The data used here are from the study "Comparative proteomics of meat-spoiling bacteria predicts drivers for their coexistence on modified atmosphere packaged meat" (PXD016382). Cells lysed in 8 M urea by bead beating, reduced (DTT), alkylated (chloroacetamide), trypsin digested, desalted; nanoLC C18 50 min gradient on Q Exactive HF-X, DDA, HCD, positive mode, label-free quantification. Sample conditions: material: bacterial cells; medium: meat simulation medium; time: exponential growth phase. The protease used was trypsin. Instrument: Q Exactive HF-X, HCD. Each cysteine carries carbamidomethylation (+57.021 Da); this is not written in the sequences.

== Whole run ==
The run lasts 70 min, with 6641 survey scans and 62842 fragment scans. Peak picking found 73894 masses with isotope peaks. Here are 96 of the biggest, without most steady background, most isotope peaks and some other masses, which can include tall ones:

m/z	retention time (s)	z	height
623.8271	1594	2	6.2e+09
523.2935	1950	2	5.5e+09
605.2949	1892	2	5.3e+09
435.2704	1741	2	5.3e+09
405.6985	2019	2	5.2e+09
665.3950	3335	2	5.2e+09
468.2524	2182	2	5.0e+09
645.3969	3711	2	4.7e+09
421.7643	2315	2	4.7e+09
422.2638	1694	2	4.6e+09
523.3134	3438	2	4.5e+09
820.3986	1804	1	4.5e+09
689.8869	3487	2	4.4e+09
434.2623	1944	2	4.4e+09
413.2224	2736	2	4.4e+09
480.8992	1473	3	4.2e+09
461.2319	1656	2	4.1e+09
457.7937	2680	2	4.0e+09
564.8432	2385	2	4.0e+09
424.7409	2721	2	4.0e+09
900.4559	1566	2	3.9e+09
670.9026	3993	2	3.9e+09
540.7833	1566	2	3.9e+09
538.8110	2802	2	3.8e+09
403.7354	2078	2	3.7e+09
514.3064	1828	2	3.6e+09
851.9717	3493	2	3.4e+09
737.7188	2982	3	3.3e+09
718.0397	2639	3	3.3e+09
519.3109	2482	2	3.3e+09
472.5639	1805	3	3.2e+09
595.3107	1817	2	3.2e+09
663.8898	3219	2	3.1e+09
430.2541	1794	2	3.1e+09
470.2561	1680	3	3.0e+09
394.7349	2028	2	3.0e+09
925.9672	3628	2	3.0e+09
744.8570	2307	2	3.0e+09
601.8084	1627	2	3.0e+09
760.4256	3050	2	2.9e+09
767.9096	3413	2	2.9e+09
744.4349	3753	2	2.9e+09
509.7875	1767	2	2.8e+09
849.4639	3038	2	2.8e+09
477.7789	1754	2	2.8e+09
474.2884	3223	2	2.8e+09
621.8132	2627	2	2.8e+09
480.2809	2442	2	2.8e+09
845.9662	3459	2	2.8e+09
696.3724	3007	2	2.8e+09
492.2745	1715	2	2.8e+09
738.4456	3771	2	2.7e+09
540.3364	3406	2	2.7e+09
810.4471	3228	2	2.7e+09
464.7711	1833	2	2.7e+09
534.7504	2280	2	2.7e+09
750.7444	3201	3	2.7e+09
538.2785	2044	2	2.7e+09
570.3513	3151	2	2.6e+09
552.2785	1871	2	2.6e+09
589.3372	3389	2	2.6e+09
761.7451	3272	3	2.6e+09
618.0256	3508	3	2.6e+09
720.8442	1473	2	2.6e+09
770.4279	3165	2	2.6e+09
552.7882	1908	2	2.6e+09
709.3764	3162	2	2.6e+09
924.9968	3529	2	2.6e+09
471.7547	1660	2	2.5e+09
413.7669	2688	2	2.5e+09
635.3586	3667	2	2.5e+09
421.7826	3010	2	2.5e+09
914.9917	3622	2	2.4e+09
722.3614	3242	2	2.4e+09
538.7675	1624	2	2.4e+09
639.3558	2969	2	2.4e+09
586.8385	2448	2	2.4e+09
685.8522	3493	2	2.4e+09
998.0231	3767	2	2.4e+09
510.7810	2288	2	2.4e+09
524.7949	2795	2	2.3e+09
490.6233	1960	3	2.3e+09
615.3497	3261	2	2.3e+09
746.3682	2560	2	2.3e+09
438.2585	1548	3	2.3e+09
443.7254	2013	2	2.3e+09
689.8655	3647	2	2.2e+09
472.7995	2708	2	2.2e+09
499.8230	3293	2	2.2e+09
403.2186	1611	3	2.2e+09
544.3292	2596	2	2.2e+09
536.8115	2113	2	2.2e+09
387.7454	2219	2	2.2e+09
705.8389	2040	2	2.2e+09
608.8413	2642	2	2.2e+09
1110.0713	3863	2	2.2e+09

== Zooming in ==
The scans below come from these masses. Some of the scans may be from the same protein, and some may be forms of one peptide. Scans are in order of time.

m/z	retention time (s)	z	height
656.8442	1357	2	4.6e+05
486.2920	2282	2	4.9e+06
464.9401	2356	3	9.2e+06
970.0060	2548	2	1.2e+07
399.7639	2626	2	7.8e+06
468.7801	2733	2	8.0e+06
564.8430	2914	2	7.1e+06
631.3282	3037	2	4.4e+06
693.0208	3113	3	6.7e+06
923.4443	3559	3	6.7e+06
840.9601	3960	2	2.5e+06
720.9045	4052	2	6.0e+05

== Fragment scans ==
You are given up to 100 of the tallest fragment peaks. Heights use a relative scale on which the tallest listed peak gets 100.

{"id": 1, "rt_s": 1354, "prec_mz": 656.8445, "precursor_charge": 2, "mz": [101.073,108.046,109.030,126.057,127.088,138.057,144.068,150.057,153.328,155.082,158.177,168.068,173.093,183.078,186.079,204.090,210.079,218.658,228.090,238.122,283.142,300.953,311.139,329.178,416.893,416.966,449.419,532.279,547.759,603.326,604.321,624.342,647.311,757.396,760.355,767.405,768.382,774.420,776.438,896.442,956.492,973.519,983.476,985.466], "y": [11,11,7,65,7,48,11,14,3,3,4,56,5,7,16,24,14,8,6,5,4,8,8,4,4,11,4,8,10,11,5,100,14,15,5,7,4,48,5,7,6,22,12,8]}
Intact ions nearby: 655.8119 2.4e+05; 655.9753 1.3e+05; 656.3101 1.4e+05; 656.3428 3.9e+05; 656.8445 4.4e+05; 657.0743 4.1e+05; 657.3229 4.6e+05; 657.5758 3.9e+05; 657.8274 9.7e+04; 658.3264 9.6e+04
Best match: unidentified

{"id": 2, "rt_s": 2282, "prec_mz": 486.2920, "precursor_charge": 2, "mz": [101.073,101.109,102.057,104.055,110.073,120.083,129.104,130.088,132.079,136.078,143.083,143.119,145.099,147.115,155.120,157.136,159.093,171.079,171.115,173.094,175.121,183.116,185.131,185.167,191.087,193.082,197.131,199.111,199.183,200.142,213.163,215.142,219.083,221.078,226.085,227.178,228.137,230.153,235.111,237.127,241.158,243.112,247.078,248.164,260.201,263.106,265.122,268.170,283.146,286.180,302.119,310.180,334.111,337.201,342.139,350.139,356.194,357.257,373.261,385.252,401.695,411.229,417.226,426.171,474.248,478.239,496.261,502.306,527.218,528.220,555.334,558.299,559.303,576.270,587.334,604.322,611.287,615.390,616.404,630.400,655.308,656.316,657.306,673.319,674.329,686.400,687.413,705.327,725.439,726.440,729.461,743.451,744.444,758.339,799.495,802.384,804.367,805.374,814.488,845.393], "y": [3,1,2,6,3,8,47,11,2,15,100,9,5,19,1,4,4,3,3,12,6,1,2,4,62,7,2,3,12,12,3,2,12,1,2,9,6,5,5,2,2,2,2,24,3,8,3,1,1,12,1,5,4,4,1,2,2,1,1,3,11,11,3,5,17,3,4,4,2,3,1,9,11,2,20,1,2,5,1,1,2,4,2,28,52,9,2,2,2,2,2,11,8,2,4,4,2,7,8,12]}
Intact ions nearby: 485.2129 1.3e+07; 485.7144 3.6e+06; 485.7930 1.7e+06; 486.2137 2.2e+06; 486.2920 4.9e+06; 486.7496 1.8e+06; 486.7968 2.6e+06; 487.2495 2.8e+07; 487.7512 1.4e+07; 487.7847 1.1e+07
Best match: TALVLGGGGAR (confidence 90%)
Explained peaks:
mz,ion
587.334,y7+
474.248,y6+
173.094,b2+
286.180,b3+
686.400,y8+
175.121,y1+
145.099,a2+
799.495,y9+
417.226,y5+
385.252,b4+
357.257,a4+
268.170,b3-H2O+
Looks chimeric with: KSFDWYK (2+, m/z 487.25): y1+ 147.115, y2+ 310.180, b4+ 478.239, y3+ 496.261, y4+ 611.287, y6+ 845.393

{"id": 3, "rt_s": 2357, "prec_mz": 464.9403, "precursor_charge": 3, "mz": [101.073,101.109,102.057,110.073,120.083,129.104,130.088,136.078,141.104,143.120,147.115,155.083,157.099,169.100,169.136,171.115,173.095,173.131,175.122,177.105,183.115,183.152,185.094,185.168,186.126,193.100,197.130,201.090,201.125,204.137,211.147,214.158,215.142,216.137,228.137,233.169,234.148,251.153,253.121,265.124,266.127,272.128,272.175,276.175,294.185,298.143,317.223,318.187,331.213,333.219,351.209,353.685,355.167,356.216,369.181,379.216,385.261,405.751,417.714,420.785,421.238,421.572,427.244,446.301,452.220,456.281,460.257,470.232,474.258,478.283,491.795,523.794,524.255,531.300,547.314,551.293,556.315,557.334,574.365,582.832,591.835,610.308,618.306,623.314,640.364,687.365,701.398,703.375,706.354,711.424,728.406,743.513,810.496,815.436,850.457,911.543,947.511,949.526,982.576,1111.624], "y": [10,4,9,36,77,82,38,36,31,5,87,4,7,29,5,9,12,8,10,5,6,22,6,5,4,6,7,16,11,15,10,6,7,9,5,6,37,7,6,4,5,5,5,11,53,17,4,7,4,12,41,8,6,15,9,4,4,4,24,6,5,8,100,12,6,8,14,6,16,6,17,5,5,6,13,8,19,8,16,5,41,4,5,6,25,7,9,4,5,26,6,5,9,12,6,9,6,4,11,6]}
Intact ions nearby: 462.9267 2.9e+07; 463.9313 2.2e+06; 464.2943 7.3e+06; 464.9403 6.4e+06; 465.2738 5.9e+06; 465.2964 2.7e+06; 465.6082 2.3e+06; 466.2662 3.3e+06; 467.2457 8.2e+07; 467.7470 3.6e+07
Best match: LPAEATVHQIVSK (confidence 99%)
Explained peaks:
mz,ion
427.244,y12+++
147.115,y1+
129.104,y1-H2O+
591.835,y11++
130.088,y1-NH3+
234.148,y2+
110.073,imm(H)
711.424,y6+
640.364,y12++
183.152,a2+
556.315,y10++
298.143,int(PAE)
491.795,y9++
574.365,y5+
474.258,b9++
356.216,y6++
547.314,y10-H2O++
333.219,y3+
446.301,y4+
982.576,y9+
211.147,b2+
101.073,imm(Q)
216.137,y2-H2O+
102.057,imm(E)
810.496,y7+
911.543,y8+
369.181,int(PAEA)
557.334,y5-NH3+
215.142,y4-NH3++
478.283,int(VHQI)
470.232,int(PAEAT)
947.511,b9+
1111.624,y10+
272.128,int(AEA)
582.832,y11-H2O++
379.216,int(HQI)
101.109,imm(K)
405.751,y7++

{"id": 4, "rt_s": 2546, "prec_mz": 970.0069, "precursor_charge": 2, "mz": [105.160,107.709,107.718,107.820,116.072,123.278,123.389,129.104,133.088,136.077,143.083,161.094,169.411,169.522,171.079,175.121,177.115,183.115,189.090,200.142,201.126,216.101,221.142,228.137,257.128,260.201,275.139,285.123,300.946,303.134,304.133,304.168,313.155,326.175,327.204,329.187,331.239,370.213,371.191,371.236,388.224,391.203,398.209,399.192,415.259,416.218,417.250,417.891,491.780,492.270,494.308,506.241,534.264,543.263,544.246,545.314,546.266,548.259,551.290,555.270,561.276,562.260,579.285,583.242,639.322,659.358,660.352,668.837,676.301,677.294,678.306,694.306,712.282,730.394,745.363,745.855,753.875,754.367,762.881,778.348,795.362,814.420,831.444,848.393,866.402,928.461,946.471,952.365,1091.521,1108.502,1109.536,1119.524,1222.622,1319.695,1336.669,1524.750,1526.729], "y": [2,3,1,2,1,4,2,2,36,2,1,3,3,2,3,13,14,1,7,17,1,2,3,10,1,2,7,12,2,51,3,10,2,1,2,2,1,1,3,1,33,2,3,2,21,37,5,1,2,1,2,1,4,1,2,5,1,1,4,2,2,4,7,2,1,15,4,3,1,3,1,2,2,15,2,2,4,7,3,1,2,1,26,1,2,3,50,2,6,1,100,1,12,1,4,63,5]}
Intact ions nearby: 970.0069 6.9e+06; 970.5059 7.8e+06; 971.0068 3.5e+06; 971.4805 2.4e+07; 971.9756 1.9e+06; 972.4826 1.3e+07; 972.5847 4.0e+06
Best match: no confident match

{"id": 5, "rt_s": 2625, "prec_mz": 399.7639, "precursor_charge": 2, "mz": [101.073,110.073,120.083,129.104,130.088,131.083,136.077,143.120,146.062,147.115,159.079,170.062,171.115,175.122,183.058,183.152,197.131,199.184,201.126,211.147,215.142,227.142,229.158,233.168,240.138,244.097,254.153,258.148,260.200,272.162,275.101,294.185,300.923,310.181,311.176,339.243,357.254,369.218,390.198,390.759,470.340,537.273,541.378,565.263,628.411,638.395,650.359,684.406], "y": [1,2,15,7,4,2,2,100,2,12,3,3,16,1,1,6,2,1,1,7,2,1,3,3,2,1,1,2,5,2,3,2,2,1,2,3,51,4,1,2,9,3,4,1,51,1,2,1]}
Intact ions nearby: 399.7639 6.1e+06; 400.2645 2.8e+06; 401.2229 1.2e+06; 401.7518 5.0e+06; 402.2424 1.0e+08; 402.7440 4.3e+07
Best match: GISALPLK (confidence 99%)
Explained peaks:
mz,ion
143.120,a2+
357.254,y3+
628.411,y6+
171.115,b2+
147.115,y1+
470.340,y4+
129.104,y1-H2O+
211.147,int(LP)
183.152,int(LP-CO)
260.200,y2+
541.378,y5+
130.088,y1-NH3+
369.218,int(SALP)
159.079,int(SA)
339.243,y3-H2O+
272.162,int(ISA)
390.759,precursor-H2O++
131.083,int(SA-CO)
258.148,b3+
311.176,b4-H2O+
240.138,b3-H2O+
201.126,int(IS)
254.153,int(ISA-H2O)

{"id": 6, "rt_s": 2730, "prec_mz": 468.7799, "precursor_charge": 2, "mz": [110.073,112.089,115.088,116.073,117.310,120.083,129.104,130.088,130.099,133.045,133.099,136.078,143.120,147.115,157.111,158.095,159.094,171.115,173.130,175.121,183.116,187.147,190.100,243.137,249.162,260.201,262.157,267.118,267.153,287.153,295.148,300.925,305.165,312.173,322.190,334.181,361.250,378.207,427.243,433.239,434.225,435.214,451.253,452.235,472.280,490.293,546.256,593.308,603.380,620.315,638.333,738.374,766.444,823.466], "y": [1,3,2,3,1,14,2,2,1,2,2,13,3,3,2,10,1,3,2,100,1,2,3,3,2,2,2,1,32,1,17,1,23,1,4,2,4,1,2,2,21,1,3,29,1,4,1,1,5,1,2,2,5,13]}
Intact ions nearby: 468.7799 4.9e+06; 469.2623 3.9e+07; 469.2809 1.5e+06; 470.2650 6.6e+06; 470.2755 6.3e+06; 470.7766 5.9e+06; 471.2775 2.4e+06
Best match: LGYLETLK (confidence 99%)
Explained peaks:
mz,ion
823.466,y7+
136.078,imm(Y)
603.380,y5+
766.444,y6+
361.250,y3+
490.293,y4+
147.115,y1+
171.115,b2+
143.120,a2+
129.104,y1-H2O+
130.088,y1-NH3+
334.181,b3+
260.201,y2+
472.280,y4-H2O+

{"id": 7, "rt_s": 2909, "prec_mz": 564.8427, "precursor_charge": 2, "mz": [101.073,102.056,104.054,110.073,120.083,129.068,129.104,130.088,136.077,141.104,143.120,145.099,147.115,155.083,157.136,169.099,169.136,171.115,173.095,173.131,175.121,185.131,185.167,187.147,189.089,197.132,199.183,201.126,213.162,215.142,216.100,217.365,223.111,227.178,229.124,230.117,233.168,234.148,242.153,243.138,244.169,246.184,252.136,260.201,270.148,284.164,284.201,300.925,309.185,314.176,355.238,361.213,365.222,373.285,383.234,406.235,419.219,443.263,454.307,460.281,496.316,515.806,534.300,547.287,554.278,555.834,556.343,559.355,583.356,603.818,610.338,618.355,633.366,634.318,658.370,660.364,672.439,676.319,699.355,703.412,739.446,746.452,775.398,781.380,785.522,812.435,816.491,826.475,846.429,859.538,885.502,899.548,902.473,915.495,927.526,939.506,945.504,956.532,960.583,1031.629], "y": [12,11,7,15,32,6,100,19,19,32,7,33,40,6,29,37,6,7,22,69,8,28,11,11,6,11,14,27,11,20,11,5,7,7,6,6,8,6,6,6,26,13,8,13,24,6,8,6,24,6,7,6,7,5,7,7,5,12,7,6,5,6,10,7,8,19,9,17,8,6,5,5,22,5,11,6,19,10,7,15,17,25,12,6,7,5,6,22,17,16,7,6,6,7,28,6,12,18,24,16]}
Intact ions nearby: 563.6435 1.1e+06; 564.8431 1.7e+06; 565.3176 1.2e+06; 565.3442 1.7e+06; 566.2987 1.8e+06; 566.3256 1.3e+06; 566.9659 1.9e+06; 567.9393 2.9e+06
Best match: GATNLIVVDVK (confidence 90%)
Explained peaks:
mz,ion
129.104,y1-H2O+
147.115,y1+
130.088,y1-NH3+
555.834,precursor-H2O++
672.439,y6+
559.355,y5+
246.184,y2+
101.073,a2+
785.522,y7+
460.281,y4+
129.068,b2+
361.213,y3+
230.117,b3+
Looks chimeric with: PATLLVQTASK (2+, m/z 564.83): b2+ 169.099, y2+ 234.148, b3+ 270.148, b4+ 383.234, y4+ 406.235, b5+ 496.316, y6+ 633.366, y7+ 746.452, y8+ 859.538, y9+ 960.583, y10+ 1031.629

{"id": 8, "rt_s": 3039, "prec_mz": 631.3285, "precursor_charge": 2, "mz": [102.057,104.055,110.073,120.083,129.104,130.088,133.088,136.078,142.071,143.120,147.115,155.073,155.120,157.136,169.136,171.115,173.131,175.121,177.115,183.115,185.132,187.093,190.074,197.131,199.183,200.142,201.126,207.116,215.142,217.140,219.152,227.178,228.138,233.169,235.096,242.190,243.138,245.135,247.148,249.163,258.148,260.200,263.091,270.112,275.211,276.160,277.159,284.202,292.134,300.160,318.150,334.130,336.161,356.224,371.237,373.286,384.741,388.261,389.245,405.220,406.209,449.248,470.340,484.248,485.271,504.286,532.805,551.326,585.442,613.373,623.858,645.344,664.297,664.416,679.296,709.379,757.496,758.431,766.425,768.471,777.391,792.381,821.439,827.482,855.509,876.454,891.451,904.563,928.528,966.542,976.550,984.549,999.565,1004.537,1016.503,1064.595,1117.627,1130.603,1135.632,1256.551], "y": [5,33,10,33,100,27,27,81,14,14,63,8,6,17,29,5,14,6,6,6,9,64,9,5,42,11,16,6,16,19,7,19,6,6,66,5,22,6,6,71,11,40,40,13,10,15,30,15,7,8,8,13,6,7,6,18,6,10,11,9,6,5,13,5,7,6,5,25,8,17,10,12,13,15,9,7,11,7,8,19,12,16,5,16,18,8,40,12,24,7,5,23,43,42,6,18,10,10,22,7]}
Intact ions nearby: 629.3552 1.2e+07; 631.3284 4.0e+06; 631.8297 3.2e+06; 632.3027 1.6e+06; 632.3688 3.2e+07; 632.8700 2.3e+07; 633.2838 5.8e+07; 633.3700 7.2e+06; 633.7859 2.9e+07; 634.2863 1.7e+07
Best match: MMATYIYQLK (confidence 99%)
Explained peaks:
mz,ion
129.104,y1-H2O+
136.078,imm(Y)
235.096,a2+
147.115,y1+
999.565,y8+
260.200,y2+
263.091,b2+
104.055,imm(M)
130.088,y1-NH3+
551.326,y4+
928.528,y7+
827.482,y6+
664.416,y5+
334.130,b3+
388.261,y3+
1130.603,y9+
405.220,int(IYQ)
318.150,int(ATY-H2O)
371.237,y3-NH3+
336.161,int(ATY)
449.248,int(ATYI)
242.190,y2-H2O+

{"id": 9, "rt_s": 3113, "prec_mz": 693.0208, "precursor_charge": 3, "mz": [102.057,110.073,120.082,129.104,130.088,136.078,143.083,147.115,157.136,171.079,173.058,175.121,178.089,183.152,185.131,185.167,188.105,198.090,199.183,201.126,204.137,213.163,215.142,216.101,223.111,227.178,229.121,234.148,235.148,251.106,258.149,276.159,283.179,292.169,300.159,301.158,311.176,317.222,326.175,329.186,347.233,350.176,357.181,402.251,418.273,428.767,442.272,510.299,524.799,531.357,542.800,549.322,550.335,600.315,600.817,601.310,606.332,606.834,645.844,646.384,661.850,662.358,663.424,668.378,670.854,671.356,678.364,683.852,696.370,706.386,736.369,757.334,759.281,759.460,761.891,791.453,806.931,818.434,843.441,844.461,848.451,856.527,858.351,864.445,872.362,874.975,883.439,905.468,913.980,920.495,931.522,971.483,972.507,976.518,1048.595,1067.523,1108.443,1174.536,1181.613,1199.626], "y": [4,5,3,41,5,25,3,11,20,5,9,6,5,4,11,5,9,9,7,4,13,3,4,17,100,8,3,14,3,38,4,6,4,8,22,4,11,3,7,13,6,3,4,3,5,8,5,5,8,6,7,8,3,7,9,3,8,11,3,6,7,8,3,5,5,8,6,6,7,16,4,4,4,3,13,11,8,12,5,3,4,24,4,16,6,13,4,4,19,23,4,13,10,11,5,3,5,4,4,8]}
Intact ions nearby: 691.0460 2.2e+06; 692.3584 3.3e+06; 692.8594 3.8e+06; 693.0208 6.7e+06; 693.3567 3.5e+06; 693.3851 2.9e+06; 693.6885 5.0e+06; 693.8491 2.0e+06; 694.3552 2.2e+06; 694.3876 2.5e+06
Best match: SYVDGGYHDNIPIDLAISK (confidence 99%)
Explained peaks:
mz,ion
223.111,a2+
129.104,y1-H2O+
251.106,b2+
136.078,imm(Y)
856.527,y8+
300.159,int(DLA)
913.980,y17++
864.445,y16++
234.148,y2+
147.115,y1+
806.931,y15++
428.767,y8++
326.175,int(PID)
531.357,y5+
347.233,y3+
646.384,y6+
668.378,y12++
110.073,imm(H)
510.299,int(PIDLA)
1108.443,b10+
418.273,y4+
130.088,y1-NH3+
201.126,y4-NH3++
905.468,y17-NH3++
350.176,b3+

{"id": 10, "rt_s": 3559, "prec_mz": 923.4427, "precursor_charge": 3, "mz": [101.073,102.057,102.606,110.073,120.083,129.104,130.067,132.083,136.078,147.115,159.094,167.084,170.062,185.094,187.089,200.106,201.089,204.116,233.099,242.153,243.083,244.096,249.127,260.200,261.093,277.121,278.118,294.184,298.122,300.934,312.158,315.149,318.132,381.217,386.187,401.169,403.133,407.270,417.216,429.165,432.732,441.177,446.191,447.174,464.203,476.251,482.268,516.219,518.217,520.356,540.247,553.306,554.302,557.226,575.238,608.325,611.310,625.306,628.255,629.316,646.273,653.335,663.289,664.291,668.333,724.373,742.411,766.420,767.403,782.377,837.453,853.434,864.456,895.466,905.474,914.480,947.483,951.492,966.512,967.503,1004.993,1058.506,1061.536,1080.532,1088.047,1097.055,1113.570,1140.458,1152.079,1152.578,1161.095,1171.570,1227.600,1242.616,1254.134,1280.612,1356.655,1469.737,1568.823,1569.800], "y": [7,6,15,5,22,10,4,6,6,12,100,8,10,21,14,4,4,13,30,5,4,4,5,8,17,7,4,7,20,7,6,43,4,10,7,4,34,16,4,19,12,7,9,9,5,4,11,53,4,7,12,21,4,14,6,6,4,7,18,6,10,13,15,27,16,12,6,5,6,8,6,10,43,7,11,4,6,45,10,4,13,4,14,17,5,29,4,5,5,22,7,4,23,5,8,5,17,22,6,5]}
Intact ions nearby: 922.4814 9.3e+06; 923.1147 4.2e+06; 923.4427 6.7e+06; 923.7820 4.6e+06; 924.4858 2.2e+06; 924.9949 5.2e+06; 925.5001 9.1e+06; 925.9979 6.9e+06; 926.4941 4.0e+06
Best match: EMWQAIDTSHVLEFESPVDATSFK picked at isotope +1 (confidence 90%)
Explained peaks:
mz,ion
159.094,imm(W)
951.492,y9+
315.149,int(WQ)
864.456,y8+
233.099,a2+
1097.055,y20++
1227.600,y11+
1152.578,y21-NH3++
120.083,imm(F)
1469.737,y13+
185.094,int(SP)
553.306,y5+
429.165,b3-H2O+
628.255,b5-H2O+
261.093,b2+
1080.532,y10+
1356.655,y12+
668.333,y6+
1061.536,y19++
557.226,b4-H2O+
1004.993,y18++
432.732,y8++
147.115,y1+
482.268,y4+
381.217,y3+
129.104,y1-H2O+
646.273,b5+
853.434,y15++
446.191,int(MWQ)
447.174,b3+
1254.134,y22++
167.084,int(SP-H2O)
294.184,y2+
386.187,int(WQA)
277.121,int(EF)
101.073,imm(Q)
1161.095,y21++
441.177,int(DTSH)
767.403,y7+
947.483,y17++
312.158,int(PVD)
1568.823,y14+
102.057,a1+
575.238,b4+
110.073,imm(H)
249.127,int(EF-CO)
1152.079,y21-H2O++
1088.047,y20-H2O++
243.083,b2-H2O+
476.251,y9++
200.106,int(QA)
318.132,int(MW)

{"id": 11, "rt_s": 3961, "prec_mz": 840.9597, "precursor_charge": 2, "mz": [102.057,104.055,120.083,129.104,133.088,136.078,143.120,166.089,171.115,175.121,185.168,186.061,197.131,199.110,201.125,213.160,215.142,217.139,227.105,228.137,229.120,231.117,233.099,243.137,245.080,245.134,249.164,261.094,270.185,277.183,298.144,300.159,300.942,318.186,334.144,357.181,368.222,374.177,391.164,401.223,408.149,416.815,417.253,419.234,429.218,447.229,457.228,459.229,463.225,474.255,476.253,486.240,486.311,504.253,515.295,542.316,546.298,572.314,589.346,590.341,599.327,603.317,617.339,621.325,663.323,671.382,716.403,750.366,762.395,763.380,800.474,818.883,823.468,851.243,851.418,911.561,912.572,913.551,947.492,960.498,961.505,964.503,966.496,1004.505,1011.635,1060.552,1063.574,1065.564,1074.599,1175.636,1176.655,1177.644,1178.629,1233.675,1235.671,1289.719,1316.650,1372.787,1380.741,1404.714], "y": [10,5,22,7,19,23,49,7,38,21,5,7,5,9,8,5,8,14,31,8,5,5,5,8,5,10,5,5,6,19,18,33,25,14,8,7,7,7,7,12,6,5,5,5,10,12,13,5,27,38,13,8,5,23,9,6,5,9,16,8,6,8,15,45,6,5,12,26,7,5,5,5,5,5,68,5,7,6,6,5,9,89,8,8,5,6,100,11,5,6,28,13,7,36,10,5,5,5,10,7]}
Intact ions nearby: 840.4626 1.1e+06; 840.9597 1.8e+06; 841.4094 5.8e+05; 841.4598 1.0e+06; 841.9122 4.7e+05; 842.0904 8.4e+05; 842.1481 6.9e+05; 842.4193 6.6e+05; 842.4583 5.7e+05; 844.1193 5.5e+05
Best match: GIEFGIVLTEFPAMR picked at isotope +1 (confidence 99%)
Explained peaks:
mz,ion
1063.574,y9+
964.503,y8+
851.418,y7+
143.120,a2+
621.325,y5+
474.255,y4+
171.115,b2+
1233.675,y11+
300.159,b3+
1176.655,y10+
750.366,y6+
504.253,b5+
120.083,imm(F)
175.121,y1+
617.339,b6+
318.186,int(FGI)
476.253,a5+
457.228,y4-NH3+
447.229,b4+
716.403,b7+
102.057,imm(E)
1380.741,y12+
429.218,b4-H2O+
334.144,int(EFG)
486.240,b5-H2O+
243.137,int(IE)
215.142,int(LT)
374.177,int(EFP)
599.327,b6-H2O+
270.185,int(GIV)
419.234,a4+
197.131,int(LT-H2O)
185.168,int(IV-CO)
104.055,imm(M)
213.160,int(IV)
417.253,int(FGIV)

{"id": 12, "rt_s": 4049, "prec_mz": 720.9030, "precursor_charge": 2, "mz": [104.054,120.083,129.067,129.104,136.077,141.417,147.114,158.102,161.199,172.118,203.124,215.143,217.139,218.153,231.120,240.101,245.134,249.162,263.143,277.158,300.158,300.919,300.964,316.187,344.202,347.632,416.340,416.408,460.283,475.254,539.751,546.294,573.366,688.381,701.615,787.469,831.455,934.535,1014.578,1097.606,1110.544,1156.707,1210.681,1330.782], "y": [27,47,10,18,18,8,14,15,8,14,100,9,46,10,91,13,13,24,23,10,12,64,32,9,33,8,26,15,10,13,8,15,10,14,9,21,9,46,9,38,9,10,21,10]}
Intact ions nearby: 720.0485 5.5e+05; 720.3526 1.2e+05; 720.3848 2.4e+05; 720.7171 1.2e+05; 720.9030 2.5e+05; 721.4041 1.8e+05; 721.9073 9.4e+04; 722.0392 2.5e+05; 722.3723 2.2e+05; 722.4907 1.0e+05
Best match: MVLYFVDLLEAK (confidence 99%)
Explained peaks:
mz,ion
203.124,a2+
231.120,b2+
120.083,imm(F)
934.535,y8+
1097.606,y9+
344.202,b3+
104.054,imm(M)
249.162,int(LY-CO)
1210.681,y10+
787.469,y7+
136.077,imm(Y)
129.104,y1-H2O+
688.381,y6+
147.114,y1+
218.153,y2+
277.158,int(LY)
460.283,y4+
573.366,y5+

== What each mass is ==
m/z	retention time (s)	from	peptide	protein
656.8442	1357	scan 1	unknown	-
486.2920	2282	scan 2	TALVLGGGGAR	Patatin-like phospholipase family protein (A0AAW9KE15)
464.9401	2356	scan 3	LPAEATVHQIVSK	Patatin-like phospholipase family protein (A0AAW9KE15)
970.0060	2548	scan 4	unknown	-
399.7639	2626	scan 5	GISALPLK	Patatin-like phospholipase family protein (A0AAW9KE15)
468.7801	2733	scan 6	LGYLETLK	Patatin-like phospholipase family protein (A0AAW9KE15)
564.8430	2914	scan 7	GATNLIVVDVK	Patatin-like phospholipase family protein (A0AAW9KE15)
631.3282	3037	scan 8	MMATYIYQLK	Patatin-like phospholipase family protein (A0AAW9KE15)
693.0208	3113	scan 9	SYVDGGYHDNIPIDLAISK	Patatin-like phospholipase family protein (A0AAW9KE15)
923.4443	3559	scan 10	EMWQAIDTSHVLEFESPVDATSFK picked at isotope +1	Patatin-like phospholipase family protein (A0AAW9KE15)
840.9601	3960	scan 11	GIEFGIVLTEFPAMR picked at isotope +1	Patatin-like phospholipase family protein (A0AAW9KE15)
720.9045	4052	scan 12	MVLYFVDLLEAK	Patatin-like phospholipase family protein (A0AAW9KE15)

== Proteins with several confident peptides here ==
- Scans 2, 3, 5, 6, 7, 8, 9, 10, 11 and 12: 10 peptides of Patatin-like phospholipase family protein (RAK27_17120, A0AAW9KE15). These scans cover residues 16-26, 70-93, 111-118, 135-149, 186-215, 225-237, 257-264, 410-421 and 443-452 of its 456 residues.